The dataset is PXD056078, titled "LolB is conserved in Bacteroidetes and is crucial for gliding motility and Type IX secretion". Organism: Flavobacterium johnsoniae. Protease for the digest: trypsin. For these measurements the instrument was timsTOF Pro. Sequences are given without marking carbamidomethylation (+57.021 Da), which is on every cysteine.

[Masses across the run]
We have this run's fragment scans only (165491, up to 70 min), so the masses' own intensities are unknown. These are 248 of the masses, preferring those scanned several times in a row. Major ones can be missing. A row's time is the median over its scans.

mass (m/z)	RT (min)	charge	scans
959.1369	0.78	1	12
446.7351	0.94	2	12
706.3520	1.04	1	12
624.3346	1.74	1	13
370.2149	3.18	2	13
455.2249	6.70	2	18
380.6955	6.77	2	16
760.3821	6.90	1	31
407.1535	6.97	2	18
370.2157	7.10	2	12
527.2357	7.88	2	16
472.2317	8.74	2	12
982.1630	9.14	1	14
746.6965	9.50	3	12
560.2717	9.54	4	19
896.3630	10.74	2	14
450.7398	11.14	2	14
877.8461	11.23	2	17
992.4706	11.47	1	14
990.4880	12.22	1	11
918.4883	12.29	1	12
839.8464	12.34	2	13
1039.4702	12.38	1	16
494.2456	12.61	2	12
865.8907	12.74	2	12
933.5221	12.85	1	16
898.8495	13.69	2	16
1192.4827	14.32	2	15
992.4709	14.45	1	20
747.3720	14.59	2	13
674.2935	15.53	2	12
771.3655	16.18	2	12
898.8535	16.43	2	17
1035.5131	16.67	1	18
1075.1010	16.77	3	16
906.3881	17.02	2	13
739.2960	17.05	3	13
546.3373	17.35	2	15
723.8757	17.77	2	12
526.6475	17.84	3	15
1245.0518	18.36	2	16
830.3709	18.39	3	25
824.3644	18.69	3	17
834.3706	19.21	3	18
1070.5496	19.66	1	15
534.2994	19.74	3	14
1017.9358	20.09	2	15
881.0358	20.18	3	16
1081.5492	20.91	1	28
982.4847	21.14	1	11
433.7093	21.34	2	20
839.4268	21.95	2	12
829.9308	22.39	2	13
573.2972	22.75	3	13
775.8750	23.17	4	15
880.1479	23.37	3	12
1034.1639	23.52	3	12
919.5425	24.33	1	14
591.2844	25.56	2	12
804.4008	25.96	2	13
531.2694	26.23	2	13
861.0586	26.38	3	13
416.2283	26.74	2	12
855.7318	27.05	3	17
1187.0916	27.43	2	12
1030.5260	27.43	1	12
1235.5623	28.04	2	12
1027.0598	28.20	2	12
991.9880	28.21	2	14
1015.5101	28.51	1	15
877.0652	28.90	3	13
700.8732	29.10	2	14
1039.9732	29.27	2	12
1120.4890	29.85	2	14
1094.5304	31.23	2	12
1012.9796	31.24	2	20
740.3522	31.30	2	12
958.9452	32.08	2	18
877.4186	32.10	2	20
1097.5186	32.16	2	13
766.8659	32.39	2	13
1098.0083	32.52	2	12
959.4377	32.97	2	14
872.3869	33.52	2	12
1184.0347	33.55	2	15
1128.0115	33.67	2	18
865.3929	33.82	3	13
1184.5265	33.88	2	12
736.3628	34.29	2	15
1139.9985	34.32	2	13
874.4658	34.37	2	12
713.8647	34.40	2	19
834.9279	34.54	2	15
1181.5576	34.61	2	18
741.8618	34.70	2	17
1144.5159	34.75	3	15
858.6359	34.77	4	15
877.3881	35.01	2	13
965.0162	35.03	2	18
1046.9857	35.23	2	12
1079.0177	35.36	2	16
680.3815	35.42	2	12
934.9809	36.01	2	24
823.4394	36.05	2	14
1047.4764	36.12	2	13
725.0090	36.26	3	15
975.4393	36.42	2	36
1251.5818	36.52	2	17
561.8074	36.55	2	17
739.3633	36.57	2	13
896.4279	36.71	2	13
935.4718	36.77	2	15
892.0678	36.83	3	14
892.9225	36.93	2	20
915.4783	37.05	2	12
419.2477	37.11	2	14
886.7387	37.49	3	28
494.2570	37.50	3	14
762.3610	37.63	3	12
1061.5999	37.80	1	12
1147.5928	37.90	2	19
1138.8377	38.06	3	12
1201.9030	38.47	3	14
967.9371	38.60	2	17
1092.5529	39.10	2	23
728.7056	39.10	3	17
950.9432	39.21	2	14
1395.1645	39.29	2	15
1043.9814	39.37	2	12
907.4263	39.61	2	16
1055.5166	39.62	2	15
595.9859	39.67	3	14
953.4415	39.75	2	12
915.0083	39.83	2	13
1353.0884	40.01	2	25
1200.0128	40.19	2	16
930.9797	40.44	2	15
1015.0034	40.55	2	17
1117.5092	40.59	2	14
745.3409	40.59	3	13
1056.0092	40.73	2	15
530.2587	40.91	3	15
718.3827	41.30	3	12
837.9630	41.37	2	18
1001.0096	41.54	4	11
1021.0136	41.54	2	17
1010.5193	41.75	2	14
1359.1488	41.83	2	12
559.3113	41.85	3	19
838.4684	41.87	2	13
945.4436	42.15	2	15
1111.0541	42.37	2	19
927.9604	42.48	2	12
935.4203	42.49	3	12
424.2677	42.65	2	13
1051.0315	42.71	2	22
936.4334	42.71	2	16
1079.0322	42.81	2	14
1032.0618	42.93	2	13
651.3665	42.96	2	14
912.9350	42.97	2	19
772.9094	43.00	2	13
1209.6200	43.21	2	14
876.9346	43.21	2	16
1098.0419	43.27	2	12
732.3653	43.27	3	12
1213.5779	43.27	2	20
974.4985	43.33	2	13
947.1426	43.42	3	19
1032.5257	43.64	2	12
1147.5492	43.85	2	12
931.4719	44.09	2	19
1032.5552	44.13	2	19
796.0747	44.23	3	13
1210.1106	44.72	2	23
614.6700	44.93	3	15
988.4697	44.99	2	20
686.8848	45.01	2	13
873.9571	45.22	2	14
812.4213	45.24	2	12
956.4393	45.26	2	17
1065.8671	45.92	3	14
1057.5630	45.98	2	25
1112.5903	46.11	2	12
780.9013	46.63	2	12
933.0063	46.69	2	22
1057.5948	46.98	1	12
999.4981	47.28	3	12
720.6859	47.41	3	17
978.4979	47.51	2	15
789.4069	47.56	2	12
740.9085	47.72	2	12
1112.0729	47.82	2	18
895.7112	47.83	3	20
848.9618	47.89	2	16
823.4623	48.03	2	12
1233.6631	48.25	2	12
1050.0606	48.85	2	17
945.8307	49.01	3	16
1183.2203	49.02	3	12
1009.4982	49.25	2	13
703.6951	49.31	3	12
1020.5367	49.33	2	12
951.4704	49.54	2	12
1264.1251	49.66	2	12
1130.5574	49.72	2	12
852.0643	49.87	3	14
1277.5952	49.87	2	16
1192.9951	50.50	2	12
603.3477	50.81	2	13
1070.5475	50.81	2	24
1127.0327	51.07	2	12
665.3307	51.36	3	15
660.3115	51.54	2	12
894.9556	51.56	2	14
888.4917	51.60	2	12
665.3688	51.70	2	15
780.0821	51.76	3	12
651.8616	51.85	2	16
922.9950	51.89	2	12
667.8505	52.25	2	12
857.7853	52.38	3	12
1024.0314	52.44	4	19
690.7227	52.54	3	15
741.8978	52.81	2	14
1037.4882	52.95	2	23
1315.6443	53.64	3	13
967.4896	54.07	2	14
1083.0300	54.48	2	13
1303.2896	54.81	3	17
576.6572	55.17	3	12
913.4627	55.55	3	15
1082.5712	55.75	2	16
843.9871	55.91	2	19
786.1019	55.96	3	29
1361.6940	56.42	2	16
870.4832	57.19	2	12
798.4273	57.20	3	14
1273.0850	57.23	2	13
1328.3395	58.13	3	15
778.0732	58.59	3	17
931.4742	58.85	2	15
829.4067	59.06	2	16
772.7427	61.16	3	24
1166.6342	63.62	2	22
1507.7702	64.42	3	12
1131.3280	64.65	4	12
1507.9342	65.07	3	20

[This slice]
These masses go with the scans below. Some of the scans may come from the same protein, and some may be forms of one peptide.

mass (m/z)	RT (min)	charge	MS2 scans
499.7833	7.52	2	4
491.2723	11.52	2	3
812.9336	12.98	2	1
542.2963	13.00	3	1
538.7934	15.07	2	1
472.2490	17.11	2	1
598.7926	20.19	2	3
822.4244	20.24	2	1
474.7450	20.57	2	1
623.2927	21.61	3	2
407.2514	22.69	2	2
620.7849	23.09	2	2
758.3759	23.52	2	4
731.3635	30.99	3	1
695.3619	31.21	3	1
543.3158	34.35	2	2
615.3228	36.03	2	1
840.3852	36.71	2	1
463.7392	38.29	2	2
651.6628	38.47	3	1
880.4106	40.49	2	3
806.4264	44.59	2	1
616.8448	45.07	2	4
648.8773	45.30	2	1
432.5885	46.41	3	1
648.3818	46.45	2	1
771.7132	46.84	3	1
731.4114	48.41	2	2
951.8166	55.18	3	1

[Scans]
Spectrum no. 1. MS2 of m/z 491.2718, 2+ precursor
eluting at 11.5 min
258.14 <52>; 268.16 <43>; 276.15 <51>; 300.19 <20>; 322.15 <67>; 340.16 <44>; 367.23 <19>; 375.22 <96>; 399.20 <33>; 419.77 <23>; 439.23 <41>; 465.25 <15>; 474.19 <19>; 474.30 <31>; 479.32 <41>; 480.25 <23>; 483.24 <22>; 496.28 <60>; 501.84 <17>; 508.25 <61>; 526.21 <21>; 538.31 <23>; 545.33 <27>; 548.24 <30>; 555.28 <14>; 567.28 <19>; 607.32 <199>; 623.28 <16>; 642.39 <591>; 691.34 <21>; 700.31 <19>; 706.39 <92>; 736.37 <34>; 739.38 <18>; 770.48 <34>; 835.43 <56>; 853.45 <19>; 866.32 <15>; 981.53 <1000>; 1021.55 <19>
Peak assignments: 981.53 is parent, 642.39 is y6, 607.32 is b7, 375.22 is y3, 706.39 is b8, 322.15 is b4-H2O, 508.25 is b6, 496.28 is int(PAVVE), 835.43 is b9, 258.14 is y2-H2O, 276.15 is y2, 340.16 is b4, 268.16 is int(PAV), 770.48 is y7, 474.30 is y4, 545.33 is y5, 480.25 is a6, 367.23 is int(PAVV)
ID: GN[-17.0265]GKPAVVEK
Confidence: medium, 70%
Other contenders: nothing close
Protein: Uncharacterized protein (Fjoh_2166, A5FHW7), if the peptide is right

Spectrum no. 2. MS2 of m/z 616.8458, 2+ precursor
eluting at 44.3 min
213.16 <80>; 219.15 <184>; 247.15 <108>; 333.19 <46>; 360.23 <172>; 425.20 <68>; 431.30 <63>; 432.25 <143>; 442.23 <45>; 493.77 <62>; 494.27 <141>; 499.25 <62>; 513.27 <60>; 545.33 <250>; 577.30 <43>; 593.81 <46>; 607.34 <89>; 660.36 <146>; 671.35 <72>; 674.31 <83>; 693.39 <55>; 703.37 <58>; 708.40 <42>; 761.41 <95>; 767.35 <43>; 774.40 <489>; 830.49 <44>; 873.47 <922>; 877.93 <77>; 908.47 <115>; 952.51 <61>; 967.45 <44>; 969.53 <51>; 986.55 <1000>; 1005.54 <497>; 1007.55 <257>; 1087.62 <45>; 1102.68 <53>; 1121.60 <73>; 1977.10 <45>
Peak assignments: 986.55 is y9, 873.47 is y8, 774.40 is y7, 545.33 is y5, 219.15 is a2, 360.23 is b3, 660.36 is y6, 247.15 is b2, 671.35 is b6-NH3, 969.53 is y9-NH3
ID: FVLVNDLGLDK
Confidence: high, 99%
Other contenders: nothing close
Protein: 6-phosphogluconolactonase (Fjoh_2451, A5FH49)

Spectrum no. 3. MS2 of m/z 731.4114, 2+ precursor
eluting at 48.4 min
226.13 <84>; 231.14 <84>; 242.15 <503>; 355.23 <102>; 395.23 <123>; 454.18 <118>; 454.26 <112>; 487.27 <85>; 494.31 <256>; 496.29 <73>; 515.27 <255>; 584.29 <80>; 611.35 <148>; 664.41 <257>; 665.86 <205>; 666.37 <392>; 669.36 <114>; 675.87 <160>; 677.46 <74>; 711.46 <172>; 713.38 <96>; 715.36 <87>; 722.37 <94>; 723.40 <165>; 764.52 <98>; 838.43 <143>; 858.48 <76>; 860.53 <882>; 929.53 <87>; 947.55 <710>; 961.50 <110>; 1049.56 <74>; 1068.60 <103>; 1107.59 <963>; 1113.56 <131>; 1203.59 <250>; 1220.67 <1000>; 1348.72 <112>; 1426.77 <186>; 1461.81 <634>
Peak assignments: 1220.67 is y11, 1107.59 is y10, 860.53 is y8, 947.55 is y9, 1461.81 is parent, 242.15 is b2, 664.41 is y6, 494.31 is y4, 515.27 is b4, 665.86 is y12-H2O 2+, 395.23 is y3, 1348.72 is y12, 355.23 is b3, 929.53 is y9-H2O, 487.27 is a4, 231.14 is y2-NH3, 584.29 is b5-H2O
ID: IQLCSPVGLVFTK
Confidence: high, 99%
Other contenders: nothing close
Protein: 6-phosphogluconolactonase (Fjoh_2451, A5FH49)

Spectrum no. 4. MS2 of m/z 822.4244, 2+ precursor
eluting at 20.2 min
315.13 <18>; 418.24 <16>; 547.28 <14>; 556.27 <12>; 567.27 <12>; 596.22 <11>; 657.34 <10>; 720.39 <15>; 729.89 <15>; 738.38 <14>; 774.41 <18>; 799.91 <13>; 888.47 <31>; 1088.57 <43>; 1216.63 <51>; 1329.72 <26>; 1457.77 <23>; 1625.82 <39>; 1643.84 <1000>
Peak assignments: 1643.84 is parent, 1216.63 is y10, 1088.57 is y9, 1329.72 is y11, 1457.77 is y12, 315.13 is b3, 774.41 is y6, 418.24 is y3, 720.39 is y12-H2O 2+, 547.28 is y4, 738.38 is b7-H2O, 556.27 is b5
ID: ADQIQTVNNIEDRK
Confidence: high, 99%
Other contenders: nothing close
Protein: Isocitrate lyase (Fjoh_1739, A5FJ46)

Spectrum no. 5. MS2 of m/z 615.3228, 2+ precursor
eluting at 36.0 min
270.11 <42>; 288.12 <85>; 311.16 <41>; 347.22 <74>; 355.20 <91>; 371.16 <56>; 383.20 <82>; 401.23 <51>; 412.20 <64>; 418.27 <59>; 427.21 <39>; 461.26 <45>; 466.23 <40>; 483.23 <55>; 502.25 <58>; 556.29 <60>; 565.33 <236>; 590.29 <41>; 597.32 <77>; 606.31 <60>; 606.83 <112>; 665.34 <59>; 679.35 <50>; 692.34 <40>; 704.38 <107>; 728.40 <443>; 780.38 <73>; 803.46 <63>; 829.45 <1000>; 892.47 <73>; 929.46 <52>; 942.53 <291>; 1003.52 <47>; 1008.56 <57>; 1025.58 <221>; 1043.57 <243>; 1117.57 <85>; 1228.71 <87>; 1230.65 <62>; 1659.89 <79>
Peak assignments: 829.45 is y7, 728.40 is y6, 942.53 is y8, 1043.57 is y9, 565.33 is y5, 1025.58 is y9-H2O, 288.12 is b3, 347.22 is y3, 606.31 is parent-H2O 2+, 418.27 is y4, 502.25 is b5, 270.11 is b3-H2O
ID: GETLTYFATVK
Confidence: high, 99%
Other contenders: nothing close
Protein: Hypothetical lipoprotein (Fjoh_2288, A5FHJ9)

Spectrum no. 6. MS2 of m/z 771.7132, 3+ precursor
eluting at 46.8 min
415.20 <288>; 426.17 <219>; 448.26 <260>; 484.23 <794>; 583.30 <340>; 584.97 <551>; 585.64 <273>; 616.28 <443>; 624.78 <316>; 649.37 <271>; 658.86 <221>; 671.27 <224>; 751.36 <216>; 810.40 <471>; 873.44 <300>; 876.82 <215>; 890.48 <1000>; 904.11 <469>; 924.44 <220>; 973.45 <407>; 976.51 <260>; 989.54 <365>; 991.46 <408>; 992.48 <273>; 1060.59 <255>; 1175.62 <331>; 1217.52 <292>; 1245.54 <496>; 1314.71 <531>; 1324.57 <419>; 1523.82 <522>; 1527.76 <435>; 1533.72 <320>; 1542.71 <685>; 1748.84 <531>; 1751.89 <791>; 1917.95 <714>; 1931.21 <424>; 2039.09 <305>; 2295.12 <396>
Peak assignments: 890.48 is y8, 484.23 is b4, 810.40 is b8-H2O, 991.46 is b9, 973.45 is b9-H2O, 989.54 is y9, 583.30 is b5, 1175.62 is y11, 1533.72 is b14-H2O, 873.44 is y8-NH3, 448.26 is y4, 1060.59 is y10, 924.44 is b17-H2O 2+
ID: HQAFVGTSYFDAVQNTVMIGK
Confidence: low, 45%
Other contenders: HQAFVGTSYFDAVQNTVMLGK [low, 45%]
Mass alone cannot separate the I and L versions.
Protein: Isocitrate lyase (Fjoh_1739, A5FJ46)

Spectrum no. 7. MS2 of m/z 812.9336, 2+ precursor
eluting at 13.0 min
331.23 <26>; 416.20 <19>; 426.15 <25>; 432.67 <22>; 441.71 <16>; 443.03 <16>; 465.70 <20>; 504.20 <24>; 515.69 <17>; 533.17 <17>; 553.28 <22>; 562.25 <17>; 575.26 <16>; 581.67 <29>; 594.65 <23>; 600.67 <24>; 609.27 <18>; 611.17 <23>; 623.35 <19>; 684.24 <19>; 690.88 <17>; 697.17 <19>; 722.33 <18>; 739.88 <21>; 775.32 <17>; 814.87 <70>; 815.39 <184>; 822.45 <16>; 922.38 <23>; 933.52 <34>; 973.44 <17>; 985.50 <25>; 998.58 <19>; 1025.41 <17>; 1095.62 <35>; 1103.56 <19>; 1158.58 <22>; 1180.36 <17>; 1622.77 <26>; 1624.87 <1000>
Peak assignments: 1624.87 is parent, 1095.62 is y10, 331.23 is y3, 739.88 is b14 2+, 998.58 is y9
ID: GTKENPKNPNDVLAK
Confidence: fairly high, 90%
Other contenders: nothing close
Protein: Uncharacterized protein (Fjoh_2166, A5FHW7)

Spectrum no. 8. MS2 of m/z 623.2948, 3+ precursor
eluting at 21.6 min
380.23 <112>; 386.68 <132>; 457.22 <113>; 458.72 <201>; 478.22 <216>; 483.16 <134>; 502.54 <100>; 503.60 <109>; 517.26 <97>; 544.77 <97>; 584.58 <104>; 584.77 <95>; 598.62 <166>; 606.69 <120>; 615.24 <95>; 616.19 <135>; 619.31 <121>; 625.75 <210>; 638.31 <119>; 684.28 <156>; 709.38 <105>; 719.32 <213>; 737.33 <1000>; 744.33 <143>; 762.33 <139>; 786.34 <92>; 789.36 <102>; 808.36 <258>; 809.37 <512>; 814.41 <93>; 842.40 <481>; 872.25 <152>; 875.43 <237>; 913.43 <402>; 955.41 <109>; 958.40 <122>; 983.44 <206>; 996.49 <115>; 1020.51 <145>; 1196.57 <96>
Peak assignments: 737.33 is y7, 842.40 is b8, 913.43 is b9, 808.36 is y8, 478.22 is y4, 719.32 is y7-H2O, 457.22 is b9 2+, 1196.57 is y12, 814.41 is a8
ID: GQNEDKAVAFASTAESDK
Confidence: fairly high, 90%
Other contenders: nothing close
Protein: Hypothetical lipoprotein (Fjoh_2288, A5FHJ9)

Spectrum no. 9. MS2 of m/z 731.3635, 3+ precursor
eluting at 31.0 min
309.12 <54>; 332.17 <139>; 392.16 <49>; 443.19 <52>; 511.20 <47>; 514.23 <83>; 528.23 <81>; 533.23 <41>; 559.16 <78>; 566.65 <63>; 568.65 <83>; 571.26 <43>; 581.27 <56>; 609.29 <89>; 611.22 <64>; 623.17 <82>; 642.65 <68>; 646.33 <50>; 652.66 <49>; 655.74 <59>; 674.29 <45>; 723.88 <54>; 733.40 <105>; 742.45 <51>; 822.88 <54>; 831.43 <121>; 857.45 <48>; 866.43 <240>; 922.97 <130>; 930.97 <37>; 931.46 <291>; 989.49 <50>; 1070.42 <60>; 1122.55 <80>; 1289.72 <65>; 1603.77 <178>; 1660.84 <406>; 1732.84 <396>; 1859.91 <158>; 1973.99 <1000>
Peak assignments: 1973.99 is y19, 1660.84 is y16, 866.43 is y17 2+, 332.17 is b3, 514.23 is b5-H2O, 443.19 is b4-H2O, 857.45 is y17-H2O 2+, 571.26 is b6-H2O, 930.97 is y18 2+
ID: SMIEAGASGVHFEDQLSSAKK
Confidence: low, 60%
Other contenders: nothing close
Protein: Isocitrate lyase (Fjoh_1739, A5FJ46), if the peptide is right

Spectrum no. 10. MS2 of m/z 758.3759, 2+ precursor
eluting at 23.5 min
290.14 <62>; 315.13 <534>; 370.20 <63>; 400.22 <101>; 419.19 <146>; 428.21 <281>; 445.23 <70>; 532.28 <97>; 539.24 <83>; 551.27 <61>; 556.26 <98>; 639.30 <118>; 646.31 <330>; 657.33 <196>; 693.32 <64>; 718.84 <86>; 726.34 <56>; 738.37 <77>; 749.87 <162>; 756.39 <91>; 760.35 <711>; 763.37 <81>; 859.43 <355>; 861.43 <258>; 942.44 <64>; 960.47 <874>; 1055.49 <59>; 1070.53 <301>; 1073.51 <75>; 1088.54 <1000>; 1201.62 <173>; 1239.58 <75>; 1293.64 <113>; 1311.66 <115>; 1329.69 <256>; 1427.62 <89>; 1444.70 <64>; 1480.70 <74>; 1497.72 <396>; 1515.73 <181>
Against scan 4, the neutral mass is about 128.10 Da lighter. Shared peaks include scan 4's b3 and b5. Shifted by that mass: that scan's y3 to 290.14 (y2 here), y4 to 419.19 (y3 here), y6 to 646.31 (y5 here), y9 to 960.47 (y8 here), y10 to 1088.54 (y9 here).
Peak assignments: 1088.54 is y9, 960.47 is y8, 760.35 is y6, 315.13 is b3, 859.43 is y7, 646.31 is y5, 1070.53 is y9-H2O, 428.21 is b4, 1329.69 is y11, 657.33 is b6, 1515.73 is parent, 1201.62 is y10, 749.87 is parent-NH3 2+, 419.19 is y3, 639.30 is b6-H2O, 1311.66 is y11-H2O, 556.26 is b5, 532.28 is y4, 756.39 is b7, 539.24 is b5-NH3, 738.37 is b7-H2O, 1444.70 is y12, 370.20 is int(QIQ), 290.14 is y2
ID: ADQIQTVNNIEDR
Confidence: high, 99%
Other contenders: nothing close
Protein: Isocitrate lyase (Fjoh_1739, A5FJ46)

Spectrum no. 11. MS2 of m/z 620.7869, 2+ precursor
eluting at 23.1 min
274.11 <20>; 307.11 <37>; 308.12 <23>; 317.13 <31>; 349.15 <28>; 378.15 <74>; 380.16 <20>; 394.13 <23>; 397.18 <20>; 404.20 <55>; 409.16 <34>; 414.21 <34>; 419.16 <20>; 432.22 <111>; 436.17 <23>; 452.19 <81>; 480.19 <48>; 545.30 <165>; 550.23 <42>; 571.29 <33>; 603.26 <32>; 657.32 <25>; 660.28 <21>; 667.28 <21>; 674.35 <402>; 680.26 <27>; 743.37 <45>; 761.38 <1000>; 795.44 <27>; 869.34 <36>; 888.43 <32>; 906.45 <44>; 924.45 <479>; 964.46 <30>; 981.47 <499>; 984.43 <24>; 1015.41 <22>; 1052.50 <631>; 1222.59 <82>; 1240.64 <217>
Peak assignments: 761.38 is y6, 1052.50 is y9, 981.47 is y8, 924.45 is y7, 674.35 is y5, 545.30 is y4, 432.22 is y3, 452.19 is a5, 480.19 is b5, 743.37 is y6-H2O, 414.21 is y3-H2O, 317.13 is b4, 657.32 is y5-NH3
ID: GMAGYSELQER
Confidence: high, 99%
Other contenders: nothing close
Protein: Isocitrate lyase (Fjoh_1739, A5FJ46)

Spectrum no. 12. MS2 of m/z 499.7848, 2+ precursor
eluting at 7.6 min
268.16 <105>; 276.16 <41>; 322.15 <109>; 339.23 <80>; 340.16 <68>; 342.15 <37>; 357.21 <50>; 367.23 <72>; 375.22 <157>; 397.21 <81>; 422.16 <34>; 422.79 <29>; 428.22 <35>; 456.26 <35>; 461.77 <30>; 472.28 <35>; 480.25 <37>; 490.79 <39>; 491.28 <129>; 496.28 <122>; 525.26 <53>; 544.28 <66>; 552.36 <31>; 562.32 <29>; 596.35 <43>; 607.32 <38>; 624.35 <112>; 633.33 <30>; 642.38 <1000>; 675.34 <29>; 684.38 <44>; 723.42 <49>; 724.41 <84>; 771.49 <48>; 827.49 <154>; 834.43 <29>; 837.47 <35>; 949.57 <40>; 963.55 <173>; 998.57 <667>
Peak assignments: 642.38 is y6, 998.57 is parent, 375.22 is y3, 827.49 is y8, 491.28 is parent-NH3 2+, 496.28 is int(PAVVE), 624.35 is b7, 367.23 is int(PAVV), 340.16 is b4-NH3, 357.21 is y3-H2O, 723.42 is b8, 596.35 is a7, 276.16 is y2, 490.79 is parent-H2O 2+, 607.32 is b7-NH3, 834.43 is b9-H2O
ID: GNGKPAVVEK
Confidence: fairly high, 90%
Other contenders: nothing close
Protein: Uncharacterized protein (Fjoh_2166, A5FHW7)

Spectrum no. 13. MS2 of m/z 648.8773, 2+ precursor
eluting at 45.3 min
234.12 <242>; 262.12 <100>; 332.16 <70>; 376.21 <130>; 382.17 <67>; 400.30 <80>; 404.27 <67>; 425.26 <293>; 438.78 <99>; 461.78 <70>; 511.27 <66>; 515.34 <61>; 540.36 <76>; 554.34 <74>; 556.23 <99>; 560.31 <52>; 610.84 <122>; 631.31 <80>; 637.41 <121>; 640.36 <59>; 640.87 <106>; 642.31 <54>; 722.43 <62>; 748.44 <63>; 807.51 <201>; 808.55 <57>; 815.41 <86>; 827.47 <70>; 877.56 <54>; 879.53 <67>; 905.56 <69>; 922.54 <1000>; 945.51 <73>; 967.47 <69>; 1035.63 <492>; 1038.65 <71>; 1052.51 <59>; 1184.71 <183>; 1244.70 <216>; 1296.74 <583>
Peak assignments: 922.54 is y8, 1296.74 is parent, 1035.63 is y9, 425.26 is y3, 234.12 is a2, 807.51 is y7, 637.41 is y5, 262.12 is b2, 461.78 is y8 2+, 640.36 is parent-NH3 2+
ID: NFLN[+0.9840]GLVIHLR
Confidence: high, 99%
Other contenders: nothing close
Protein: Uncharacterized protein (Fjoh_2166, A5FHW7)

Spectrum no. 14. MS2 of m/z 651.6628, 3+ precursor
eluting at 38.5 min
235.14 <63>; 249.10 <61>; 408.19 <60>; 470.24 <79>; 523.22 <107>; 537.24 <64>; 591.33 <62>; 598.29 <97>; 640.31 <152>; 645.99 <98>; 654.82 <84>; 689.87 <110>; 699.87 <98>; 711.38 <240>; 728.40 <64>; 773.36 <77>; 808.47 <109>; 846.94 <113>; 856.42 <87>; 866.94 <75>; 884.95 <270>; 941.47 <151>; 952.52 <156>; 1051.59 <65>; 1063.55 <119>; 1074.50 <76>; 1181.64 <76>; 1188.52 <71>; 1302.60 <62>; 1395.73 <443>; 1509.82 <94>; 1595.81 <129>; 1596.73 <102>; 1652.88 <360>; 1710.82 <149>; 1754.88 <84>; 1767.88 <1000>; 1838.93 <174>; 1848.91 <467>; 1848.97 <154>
Peak assignments: 1767.88 is y16, 1395.73 is y12, 1652.88 is y15, 711.38 is y6, 1838.93 is y17, 952.52 is y8, 1595.81 is y14, 1063.55 is y9-NH3, 645.99 is parent-NH3 3+, 598.29 is y5, 470.24 is y4
ID: NADGSISEVQQLIQHEGK
Confidence: high, 99%
Other contenders: nothing close
Protein: 6-phosphogluconolactonase (Fjoh_2451, A5FH49)

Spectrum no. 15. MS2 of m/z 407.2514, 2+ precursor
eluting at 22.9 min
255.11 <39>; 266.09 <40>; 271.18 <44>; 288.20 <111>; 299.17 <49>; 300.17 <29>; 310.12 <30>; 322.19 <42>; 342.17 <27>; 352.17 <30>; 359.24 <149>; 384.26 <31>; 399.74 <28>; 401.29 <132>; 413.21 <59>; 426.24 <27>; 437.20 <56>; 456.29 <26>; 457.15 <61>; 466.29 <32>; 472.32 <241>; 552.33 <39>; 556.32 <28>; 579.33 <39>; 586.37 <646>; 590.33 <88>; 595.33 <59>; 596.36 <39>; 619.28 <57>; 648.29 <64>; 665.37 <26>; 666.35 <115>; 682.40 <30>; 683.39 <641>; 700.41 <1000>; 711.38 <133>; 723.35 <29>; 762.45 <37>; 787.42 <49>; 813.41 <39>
Peak assignments: 700.41 is y6, 586.37 is y5, 683.39 is y6-NH3, 472.32 is y4, 401.29 is y3, 288.20 is y2, 413.21 is b4, 299.17 is int(NAL), 271.18 is y2-NH3, 384.26 is y3-NH3, 342.17 is b3
ID: INNALLR
Confidence: high, 99%
Other contenders: nothing close
Protein: Isocitrate lyase (Fjoh_1739, A5FJ46)

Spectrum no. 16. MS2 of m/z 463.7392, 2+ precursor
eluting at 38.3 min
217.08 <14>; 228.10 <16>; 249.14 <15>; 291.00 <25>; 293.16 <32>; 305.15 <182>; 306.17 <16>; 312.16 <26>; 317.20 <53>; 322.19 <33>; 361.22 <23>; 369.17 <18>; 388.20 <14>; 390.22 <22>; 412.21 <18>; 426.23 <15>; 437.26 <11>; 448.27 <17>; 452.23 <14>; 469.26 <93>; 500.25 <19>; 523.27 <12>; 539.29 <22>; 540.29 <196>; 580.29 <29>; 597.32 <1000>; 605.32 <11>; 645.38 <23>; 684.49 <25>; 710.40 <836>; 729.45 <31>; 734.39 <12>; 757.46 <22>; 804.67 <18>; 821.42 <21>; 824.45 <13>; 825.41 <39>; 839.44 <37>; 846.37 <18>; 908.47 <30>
Peak assignments: 597.32 is y5, 710.40 is y6, 540.29 is y4, 469.26 is y3, 839.44 is y7, 322.19 is y2, 580.29 is y5-NH3, 312.16 is b3-H2O, 369.17 is b4-H2O, 217.08 is b2, 452.23 is y3-NH3, 523.27 is y4-NH3
ID: SELGAFFR
Confidence: high, 99%
Other contenders: nothing close
Protein: Uncharacterized protein (Fjoh_2166, A5FHW7)

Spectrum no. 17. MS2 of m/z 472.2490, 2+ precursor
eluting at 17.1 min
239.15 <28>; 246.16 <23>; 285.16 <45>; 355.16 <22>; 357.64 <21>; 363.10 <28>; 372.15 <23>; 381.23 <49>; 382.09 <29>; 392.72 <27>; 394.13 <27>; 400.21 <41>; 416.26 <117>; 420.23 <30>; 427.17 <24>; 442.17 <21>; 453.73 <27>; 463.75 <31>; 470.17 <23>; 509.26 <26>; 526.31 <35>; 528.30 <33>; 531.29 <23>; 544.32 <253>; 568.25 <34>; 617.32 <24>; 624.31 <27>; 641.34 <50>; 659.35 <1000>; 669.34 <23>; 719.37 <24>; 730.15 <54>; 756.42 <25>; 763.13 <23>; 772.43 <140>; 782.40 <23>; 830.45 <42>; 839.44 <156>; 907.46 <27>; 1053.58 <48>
Peak assignments: 659.35 is y6, 544.32 is y5, 772.43 is y7, 416.26 is y4, 641.34 is y6-H2O, 285.16 is b3, 246.16 is y2
ID: NGIDQGIAR
Confidence: high, 99%
Other contenders: nothing close
Protein: Isocitrate lyase (Fjoh_1739, A5FJ46)

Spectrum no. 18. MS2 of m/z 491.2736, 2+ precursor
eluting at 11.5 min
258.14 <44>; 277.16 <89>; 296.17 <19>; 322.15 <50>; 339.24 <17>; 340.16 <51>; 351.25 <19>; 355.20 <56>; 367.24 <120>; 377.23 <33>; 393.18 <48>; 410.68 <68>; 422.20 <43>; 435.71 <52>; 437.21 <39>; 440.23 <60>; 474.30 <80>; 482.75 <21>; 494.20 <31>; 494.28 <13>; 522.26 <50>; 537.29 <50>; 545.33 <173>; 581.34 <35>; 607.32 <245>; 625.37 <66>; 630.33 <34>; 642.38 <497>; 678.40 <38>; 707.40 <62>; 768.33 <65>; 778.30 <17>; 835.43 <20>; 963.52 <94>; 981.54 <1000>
Peak assignments: 981.54 is parent, 642.38 is y6, 607.32 is b7, 545.33 is y5, 340.16 is b4, 258.14 is y2-H2O, 437.21 is b5, 377.23 is y7-NH3 2+, 482.75 is parent-NH3 2+, 835.43 is b9
ID: GN[-17.0265]GKPAVVEK
Confidence: medium, 70%
Other contenders: nothing close
Protein: Uncharacterized protein (Fjoh_2166, A5FHW7), if the peptide is right

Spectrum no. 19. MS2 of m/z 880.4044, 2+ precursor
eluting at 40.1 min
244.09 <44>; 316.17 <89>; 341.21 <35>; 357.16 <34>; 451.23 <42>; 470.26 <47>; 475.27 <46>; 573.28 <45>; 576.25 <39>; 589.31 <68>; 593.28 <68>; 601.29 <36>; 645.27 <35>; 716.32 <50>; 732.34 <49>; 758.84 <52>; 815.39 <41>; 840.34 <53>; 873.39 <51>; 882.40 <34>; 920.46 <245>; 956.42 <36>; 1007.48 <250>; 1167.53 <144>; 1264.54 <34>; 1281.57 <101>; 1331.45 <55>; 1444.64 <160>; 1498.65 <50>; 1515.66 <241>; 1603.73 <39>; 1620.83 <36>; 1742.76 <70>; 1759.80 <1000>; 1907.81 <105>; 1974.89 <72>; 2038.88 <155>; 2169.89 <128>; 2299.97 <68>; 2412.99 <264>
Peak assignments: 1759.80 is parent, 920.46 is y8, 1515.66 is y13, 1444.64 is y12, 1167.53 is y10, 1281.57 is y11, 316.17 is b3, 589.31 is y5, 593.28 is b5, 840.34 is b7, 1498.65 is y13-NH3, 475.27 is y4, 576.25 is b5-NH3, 1264.54 is y11-NH3
ID: MLAYNCSPSFNWAAK
Confidence: high, 99%
Other contenders: nothing close
Protein: Isocitrate lyase (Fjoh_1739, A5FJ46)
Likely also present: ILNEMMTYADTM[+15.9949]YINTNEHYR [z=3] - 470.26 is b4, 732.34 is b6, 2038.88 is y16, 2412.99 is y19

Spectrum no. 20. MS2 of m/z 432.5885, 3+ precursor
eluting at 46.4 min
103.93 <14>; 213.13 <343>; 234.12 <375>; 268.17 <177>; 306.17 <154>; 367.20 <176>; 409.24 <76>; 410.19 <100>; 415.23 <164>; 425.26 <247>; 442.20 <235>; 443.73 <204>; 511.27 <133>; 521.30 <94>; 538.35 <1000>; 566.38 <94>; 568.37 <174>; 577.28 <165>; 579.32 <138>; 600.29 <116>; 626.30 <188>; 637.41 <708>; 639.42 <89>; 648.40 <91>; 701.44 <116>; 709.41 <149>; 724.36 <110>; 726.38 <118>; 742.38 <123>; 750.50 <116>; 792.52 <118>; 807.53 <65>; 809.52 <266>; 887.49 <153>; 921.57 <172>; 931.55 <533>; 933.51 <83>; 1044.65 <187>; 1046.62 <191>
Relative to scan 13, the neutral mass is about 1.00 Da lighter. Recurring here: that scan's y3, y5 and y7. Moved by the same mass: that scan's y8 to 921.57.
Peak assignments: 538.35 is y4, 637.41 is y5, 213.13 is y3 2+, 425.26 is y3, 921.57 is y8, 750.50 is y6, 807.53 is y7
ID: NFLNGLVIHLR
Confidence: high, 99%
Other contenders: nothing close
Protein: Uncharacterized protein (Fjoh_2166, A5FHW7)

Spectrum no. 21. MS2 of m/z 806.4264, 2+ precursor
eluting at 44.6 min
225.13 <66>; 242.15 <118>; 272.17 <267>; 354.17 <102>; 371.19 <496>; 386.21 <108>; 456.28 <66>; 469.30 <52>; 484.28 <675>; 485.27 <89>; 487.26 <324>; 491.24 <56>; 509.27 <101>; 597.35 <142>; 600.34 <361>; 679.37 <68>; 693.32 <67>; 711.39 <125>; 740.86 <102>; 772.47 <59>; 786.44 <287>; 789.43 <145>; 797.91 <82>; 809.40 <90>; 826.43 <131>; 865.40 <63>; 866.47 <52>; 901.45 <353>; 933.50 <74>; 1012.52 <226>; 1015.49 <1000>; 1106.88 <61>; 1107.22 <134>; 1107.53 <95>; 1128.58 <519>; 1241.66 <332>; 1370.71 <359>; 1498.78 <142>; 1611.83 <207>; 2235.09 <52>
Peak assignments: 1015.49 is y8, 484.28 is b4, 1128.58 is y9, 371.19 is b3, 600.34 is y5, 1370.71 is y11, 901.45 is y7, 1241.66 is y10, 487.26 is y4, 786.44 is y6, 272.17 is y2, 1012.52 is b8, 597.35 is b5, 1498.78 is y12, 826.43 is b7, 711.39 is b6, 242.15 is b2, 386.21 is y3, 354.17 is b3-NH3, 809.40 is b7-NH3, 797.91 is parent-NH3 2+, 225.13 is b2-NH3, 456.28 is a4
ID: IQELINDWITNPR
Confidence: high, 99%
Other contenders: nothing close
Protein: Isocitrate lyase (Fjoh_1739, A5FJ46)

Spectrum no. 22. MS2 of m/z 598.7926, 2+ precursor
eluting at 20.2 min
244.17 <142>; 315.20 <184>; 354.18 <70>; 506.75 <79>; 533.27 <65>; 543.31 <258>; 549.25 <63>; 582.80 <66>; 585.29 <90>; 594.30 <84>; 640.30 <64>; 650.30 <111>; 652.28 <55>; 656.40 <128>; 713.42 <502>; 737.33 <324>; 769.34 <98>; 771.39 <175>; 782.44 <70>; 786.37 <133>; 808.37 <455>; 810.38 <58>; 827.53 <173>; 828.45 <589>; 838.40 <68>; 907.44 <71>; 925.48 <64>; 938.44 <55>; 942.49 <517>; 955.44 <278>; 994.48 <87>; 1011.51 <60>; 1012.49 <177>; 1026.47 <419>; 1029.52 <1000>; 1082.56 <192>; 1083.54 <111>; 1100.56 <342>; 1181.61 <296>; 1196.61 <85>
Peak assignments: 808.37 is y8, 1026.47 is y10, 737.33 is y7, 955.44 is y9, 650.30 is y6, 549.25 is y5
ID: AVAFASTAESDK
Confidence: high, 99%
Other contenders: nothing close
Protein: Hypothetical lipoprotein (Fjoh_2288, A5FHJ9)

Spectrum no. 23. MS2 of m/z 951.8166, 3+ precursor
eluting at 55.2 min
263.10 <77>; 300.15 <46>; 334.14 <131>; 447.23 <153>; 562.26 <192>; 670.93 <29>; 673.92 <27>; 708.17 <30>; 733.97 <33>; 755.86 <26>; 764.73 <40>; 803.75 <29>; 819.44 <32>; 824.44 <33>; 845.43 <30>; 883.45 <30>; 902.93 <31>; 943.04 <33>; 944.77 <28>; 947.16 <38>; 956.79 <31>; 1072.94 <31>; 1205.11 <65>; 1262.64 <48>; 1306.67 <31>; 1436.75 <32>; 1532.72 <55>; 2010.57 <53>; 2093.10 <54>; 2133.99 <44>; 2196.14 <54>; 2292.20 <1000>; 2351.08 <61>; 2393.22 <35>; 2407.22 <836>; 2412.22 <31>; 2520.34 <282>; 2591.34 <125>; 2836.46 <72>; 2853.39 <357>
Peak assignments: 2292.20 is y20, 2407.22 is y21, 2520.34 is y22, 562.26 is b5, 447.23 is b4, 334.14 is b3, 2591.34 is y23, 263.10 is b2, 300.15 is int(AID)
ID: DFAIDPTGNYLLVGHQYTNDIVIFK
Confidence: low, 60%
Other contenders: nothing close
Protein: 6-phosphogluconolactonase (Fjoh_2451, A5FH49), if the peptide is right

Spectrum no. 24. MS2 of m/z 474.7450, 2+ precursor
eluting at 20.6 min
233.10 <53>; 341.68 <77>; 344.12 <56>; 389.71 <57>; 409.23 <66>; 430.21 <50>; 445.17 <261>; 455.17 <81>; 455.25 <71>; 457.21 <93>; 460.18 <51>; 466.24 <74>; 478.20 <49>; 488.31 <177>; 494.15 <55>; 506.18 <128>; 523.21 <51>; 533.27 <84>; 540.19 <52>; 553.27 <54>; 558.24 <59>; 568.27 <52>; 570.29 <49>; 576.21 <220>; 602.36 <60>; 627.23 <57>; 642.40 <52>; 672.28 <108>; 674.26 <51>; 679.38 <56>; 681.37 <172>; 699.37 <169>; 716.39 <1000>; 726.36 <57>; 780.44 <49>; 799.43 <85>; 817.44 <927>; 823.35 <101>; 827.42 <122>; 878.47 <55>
Peak assignments: 716.39 is y6, 817.44 is y7, 576.21 is b5, 488.31 is y4, 699.37 is y6-NH3, 672.28 is b6-NH3, 457.21 is int(NNDI), 799.43 is y7-H2O, 466.24 is parent-NH3 2+, 409.23 is y7 2+, 602.36 is y5, 344.12 is int(NND), 233.10 is b2
ID: MTNNDILK
Confidence: high, 98%
Other contenders: nothing close
Protein: Uncharacterized protein (Fjoh_2166, A5FHW7)

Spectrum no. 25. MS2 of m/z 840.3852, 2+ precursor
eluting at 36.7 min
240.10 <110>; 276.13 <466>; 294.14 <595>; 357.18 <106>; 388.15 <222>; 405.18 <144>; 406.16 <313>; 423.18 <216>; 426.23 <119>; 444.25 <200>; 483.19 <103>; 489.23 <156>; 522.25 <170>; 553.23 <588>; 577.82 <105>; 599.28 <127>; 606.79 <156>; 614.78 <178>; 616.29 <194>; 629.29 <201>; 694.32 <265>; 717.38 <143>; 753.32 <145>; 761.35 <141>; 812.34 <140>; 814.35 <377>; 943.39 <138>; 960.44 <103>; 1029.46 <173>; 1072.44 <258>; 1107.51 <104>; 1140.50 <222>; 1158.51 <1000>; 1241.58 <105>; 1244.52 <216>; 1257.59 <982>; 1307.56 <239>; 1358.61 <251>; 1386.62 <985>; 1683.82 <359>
Peak assignments: 1158.51 is b11, 1386.62 is b13, 1257.59 is b12, 294.14 is y2, 276.13 is y2-H2O, 406.16 is y3-NH3, 1307.56 is y11, 1140.50 is b11-H2O, 423.18 is y3, 629.29 is b12 2+, 444.25 is b5, 1029.46 is b10, 522.25 is y4, 405.18 is y3-H2O, 761.35 is y13 2+, 426.23 is b5-H2O, 357.18 is int(VEQ)
ID: SAITAMEHSTEVEQF
Confidence: high, 99%
Other contenders: nothing close
Protein: Isocitrate lyase (Fjoh_1739, A5FJ46)

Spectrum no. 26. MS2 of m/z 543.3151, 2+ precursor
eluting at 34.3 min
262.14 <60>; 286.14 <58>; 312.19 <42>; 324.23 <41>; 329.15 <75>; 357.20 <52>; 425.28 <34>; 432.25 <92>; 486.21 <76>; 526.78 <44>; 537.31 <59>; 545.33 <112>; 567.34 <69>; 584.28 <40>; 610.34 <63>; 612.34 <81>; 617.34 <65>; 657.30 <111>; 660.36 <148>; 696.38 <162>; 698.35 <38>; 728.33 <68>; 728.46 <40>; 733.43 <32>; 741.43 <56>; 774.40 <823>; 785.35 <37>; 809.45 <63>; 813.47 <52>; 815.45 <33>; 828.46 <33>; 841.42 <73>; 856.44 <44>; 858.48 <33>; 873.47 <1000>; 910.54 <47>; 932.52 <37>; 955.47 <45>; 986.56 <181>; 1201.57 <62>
Compared with scan 2, this peptide measures about 147.06 Da lighter. Shared peaks include scan 2's y5, y6, y7, y8 and y9.
Peak assignments: 873.47 is y8, 774.40 is y7, 986.56 is y9, 660.36 is y6, 545.33 is y5, 432.25 is y4, 262.14 is y2, 856.44 is y8-NH3
ID: VLVNDLGLDK
Confidence: high, 99%
Other contenders: nothing close
Protein: 6-phosphogluconolactonase (Fjoh_2451, A5FH49)

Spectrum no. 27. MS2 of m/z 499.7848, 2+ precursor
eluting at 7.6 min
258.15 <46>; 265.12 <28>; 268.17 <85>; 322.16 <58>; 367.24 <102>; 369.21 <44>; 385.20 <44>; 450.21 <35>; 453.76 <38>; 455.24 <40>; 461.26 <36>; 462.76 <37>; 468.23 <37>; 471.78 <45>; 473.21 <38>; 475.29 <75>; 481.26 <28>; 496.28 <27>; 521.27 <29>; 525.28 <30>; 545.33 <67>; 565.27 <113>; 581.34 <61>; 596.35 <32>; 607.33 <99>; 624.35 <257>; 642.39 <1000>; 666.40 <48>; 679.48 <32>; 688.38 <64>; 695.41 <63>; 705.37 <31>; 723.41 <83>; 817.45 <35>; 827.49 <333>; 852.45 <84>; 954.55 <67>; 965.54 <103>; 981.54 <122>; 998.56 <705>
The same precursor as scan 12 and at about the same time. Recurring here: scan 12's b7, b8, y6 and y8.
Peak assignments: 642.39 is y6, 998.56 is parent, 827.49 is y8, 624.35 is b7, 607.33 is b7-NH3, 268.17 is int(PAV), 852.45 is b9, 723.41 is b8, 545.33 is y5, 258.15 is y2-H2O, 462.76 is y9-NH3 2+, 596.35 is a7, 525.28 is b6
ID: GNGKPAVVEK
Confidence: high, 99%
Other contenders: nothing close
Protein: Uncharacterized protein (Fjoh_2166, A5FHW7)

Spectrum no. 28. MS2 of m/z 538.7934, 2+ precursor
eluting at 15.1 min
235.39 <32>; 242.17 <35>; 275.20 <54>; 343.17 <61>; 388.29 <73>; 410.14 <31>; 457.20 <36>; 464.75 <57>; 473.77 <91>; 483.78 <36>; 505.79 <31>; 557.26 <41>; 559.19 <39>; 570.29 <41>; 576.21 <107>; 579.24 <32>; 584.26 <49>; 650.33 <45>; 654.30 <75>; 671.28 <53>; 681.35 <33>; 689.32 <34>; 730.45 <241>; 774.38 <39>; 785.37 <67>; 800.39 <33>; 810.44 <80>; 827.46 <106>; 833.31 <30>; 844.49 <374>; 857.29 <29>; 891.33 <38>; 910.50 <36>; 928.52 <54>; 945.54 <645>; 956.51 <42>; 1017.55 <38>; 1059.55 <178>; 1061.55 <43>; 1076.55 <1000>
Against scan 24, the neutral mass is about 128.10 Da heavier. Recurring here: scan 24's b5. Shifted by that mass: that scan's y5 to 730.45 (y6 here), y6 to 844.49 (y7 here), y7 to 945.54 (y8 here).
Peak assignments: 945.54 is y8, 844.49 is y7, 730.45 is y6, 576.21 is b5, 827.46 is y7-NH3, 388.29 is y3, 275.20 is y2, 928.52 is y8-NH3, 671.28 is b6-H2O, 559.19 is b5-NH3
ID: MTNNDILKK
Confidence: high, 99%
Other contenders: nothing close
Protein: Uncharacterized protein (Fjoh_2166, A5FHW7)

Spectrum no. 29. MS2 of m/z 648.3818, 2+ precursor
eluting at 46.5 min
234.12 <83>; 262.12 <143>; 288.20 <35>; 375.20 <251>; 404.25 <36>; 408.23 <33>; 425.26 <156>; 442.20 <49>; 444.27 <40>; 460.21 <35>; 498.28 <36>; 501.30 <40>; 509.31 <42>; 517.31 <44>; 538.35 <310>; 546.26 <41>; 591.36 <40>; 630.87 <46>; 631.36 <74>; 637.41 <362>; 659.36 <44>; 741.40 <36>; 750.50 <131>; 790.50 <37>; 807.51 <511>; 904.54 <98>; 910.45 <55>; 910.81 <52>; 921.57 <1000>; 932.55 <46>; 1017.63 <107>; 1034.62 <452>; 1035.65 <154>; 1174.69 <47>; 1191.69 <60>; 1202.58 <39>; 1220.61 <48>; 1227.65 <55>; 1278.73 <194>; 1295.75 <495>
The same neutral mass as scan 20, at another charge and at about the same time. The peaks in common include that scan's y3, y4, y5, y6 and y8.
Peak assignments: 921.57 is y8, 807.51 is y7, 1295.75 is parent, 637.41 is y5, 538.35 is y4, 375.20 is b3, 425.26 is y3, 262.12 is b2, 750.50 is y6, 1017.63 is y9-NH3, 904.54 is y8-NH3, 234.12 is a2, 659.36 is b6, 509.31 is y9-NH3 2+, 546.26 is b5, 591.36 is y10 2+, 790.50 is y7-NH3, 741.40 is b7-NH3, 288.20 is y2, 408.23 is y3-NH3
ID: NFLNGLVIHLR
Confidence: high, 99%
Other contenders: nothing close
Protein: Uncharacterized protein (Fjoh_2166, A5FHW7)

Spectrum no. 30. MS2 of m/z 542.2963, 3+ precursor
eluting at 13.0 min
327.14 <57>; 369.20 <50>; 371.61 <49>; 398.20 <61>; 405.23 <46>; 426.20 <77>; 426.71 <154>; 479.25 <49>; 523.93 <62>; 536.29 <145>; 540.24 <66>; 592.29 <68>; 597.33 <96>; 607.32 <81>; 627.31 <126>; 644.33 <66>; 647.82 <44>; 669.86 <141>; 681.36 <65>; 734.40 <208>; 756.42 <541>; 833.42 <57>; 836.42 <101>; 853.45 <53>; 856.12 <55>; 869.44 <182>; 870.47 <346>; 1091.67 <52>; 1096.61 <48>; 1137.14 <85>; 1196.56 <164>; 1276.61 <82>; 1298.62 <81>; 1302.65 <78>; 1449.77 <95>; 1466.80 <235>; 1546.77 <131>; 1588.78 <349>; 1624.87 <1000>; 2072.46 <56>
Peak assignments: 1624.87 is parent, 756.42 is y7, 870.47 is y8, 1466.80 is y13, 869.44 is b8, 426.71 is b8-NH3 2+, 536.29 is parent-H2O 3+, 669.86 is y12 2+, 627.31 is b6, 1449.77 is y13-NH3, 1276.61 is b12-H2O, 426.20 is int(PNDV), 398.20 is b4-H2O, 853.45 is y8-NH3, 369.20 is b7-H2O 2+, 647.82 is b12 2+
ID: GTKENPKNPNDVLAK
Confidence: fairly high, 90%
Other contenders: nothing close
Protein: Uncharacterized protein (Fjoh_2166, A5FHW7)

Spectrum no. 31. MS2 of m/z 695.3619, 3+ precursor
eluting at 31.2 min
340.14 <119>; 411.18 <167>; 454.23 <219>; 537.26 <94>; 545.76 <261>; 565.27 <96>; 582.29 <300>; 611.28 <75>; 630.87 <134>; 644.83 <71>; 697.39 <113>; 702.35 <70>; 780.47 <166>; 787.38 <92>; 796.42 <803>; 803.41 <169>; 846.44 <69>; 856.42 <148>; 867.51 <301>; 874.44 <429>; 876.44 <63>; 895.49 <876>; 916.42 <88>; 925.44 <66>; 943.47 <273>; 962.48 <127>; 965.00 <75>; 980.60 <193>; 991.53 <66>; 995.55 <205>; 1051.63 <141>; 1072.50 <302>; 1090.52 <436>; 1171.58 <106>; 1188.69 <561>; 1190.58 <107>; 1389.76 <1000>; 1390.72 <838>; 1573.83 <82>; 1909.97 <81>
Peak assignments: 895.49 is y8, 796.42 is y7, 1090.52 is b10, 874.44 is b8, 1072.50 is b10-H2O, 582.29 is y5, 943.47 is b9-H2O, 545.76 is b10 2+, 454.23 is y4, 803.41 is b7, 856.42 is b8-H2O, 1171.58 is b11-H2O, 565.27 is y5-NH3, 537.26 is b10-NH3 2+, 1909.97 is y17-H2O, 644.83 is b12 2+, 702.35 is b6, 846.44 is a8
ID: GVERPYTASEVVTLQGSYK
Confidence: fairly high, 90%
Other contenders: nothing close
Protein: Isocitrate lyase (Fjoh_1739, A5FJ46)
Likely also present: MAHAISPIANPLR [z=2] - 340.14 is b3, 780.47 is y7, 867.51 is y8, 1051.63 is y10, 1188.69 is y11

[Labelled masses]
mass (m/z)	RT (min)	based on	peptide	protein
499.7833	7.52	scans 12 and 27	GNGKPAVVEK	Uncharacterized protein (A5FHW7)
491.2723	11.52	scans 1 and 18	GN[-17.0265]GKPAVVEK (uncertain)	Uncharacterized protein (A5FHW7), if the peptide is right
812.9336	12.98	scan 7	GTKENPKNPNDVLAK	Uncharacterized protein (A5FHW7)
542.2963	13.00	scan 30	GTKENPKNPNDVLAK	Uncharacterized protein (A5FHW7)
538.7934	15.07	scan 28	MTNNDILKK	Uncharacterized protein (A5FHW7)
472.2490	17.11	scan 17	NGIDQGIAR	Isocitrate lyase (A5FJ46)
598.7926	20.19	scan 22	AVAFASTAESDK	Hypothetical lipoprotein (A5FHJ9)
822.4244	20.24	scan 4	ADQIQTVNNIEDRK	Isocitrate lyase (A5FJ46)
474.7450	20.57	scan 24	MTNNDILK	Uncharacterized protein (A5FHW7)
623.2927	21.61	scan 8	GQNEDKAVAFASTAESDK	Hypothetical lipoprotein (A5FHJ9)
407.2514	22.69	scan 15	INNALLR	Isocitrate lyase (A5FJ46)
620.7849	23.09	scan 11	GMAGYSELQER	Isocitrate lyase (A5FJ46)
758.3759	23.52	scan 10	ADQIQTVNNIEDR	Isocitrate lyase (A5FJ46)
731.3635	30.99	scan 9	SMIEAGASGVHFEDQLSSAKK (uncertain)	Isocitrate lyase (A5FJ46), if the peptide is right
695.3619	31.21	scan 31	GVERPYTASEVVTLQGSYK	Isocitrate lyase (A5FJ46)
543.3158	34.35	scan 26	VLVNDLGLDK	6-phosphogluconolactonase (A5FH49)
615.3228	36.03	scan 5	GETLTYFATVK	Hypothetical lipoprotein (A5FHJ9)
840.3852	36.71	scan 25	SAITAMEHSTEVEQF	Isocitrate lyase (A5FJ46)
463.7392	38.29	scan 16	SELGAFFR	Uncharacterized protein (A5FHW7)
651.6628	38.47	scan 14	NADGSISEVQQLIQHEGK	6-phosphogluconolactonase (A5FH49)
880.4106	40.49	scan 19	MLAYNCSPSFNWAAK	Isocitrate lyase (A5FJ46)
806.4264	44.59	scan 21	IQELINDWITNPR	Isocitrate lyase (A5FJ46)
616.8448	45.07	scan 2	FVLVNDLGLDK	6-phosphogluconolactonase (A5FH49)
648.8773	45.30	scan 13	NFLN[+0.9840]GLVIHLR	Uncharacterized protein (A5FHW7)
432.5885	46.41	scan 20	NFLNGLVIHLR	Uncharacterized protein (A5FHW7)
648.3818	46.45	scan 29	NFLNGLVIHLR	Uncharacterized protein (A5FHW7)
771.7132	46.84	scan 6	HQAFVGTSYFDAVQNTVMIGK (I or L uncertain)	Isocitrate lyase (A5FJ46)
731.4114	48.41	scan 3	IQLCSPVGLVFTK	6-phosphogluconolactonase (A5FH49)
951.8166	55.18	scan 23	DFAIDPTGNYLLVGHQYTNDIVIFK (uncertain)	6-phosphogluconolactonase (A5FH49), if the peptide is right

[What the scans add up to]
- Scans 2, 3, 14 and 26: 4 peptides of 6-phosphogluconolactonase (Fjoh_2451, A5FH49). These scans cover residues 138-155, 178-188 and 357-369 of its 370 residues. Scan 23 may belong here too.
- Scans 4, 6, 10, 11, 15, 17, 19, 21, 25 and 31: 10 peptides of Isocitrate lyase (Fjoh_1739, A5FJ46). These scans cover residues 8-20, 23-41, 122-142, 261-269, 307-321, 367-377 and 391-426 of its 426 residues. Scan 9 may belong here too.
- Scans 5, 8 and 22: 3 peptides of Hypothetical lipoprotein (Fjoh_2288, A5FHJ9). These scans cover residues 83-111 of its 159 residues.
- Scans 7, 12, 13, 16, 20, 24, 27, 28, 29 and 30: 6 peptides of Uncharacterized protein (Fjoh_2166, A5FHW7). These scans cover residues 1-9, 35-42, 59-84 and 135-144 of its 154 residues. Scans 1 and 18 may belong here too.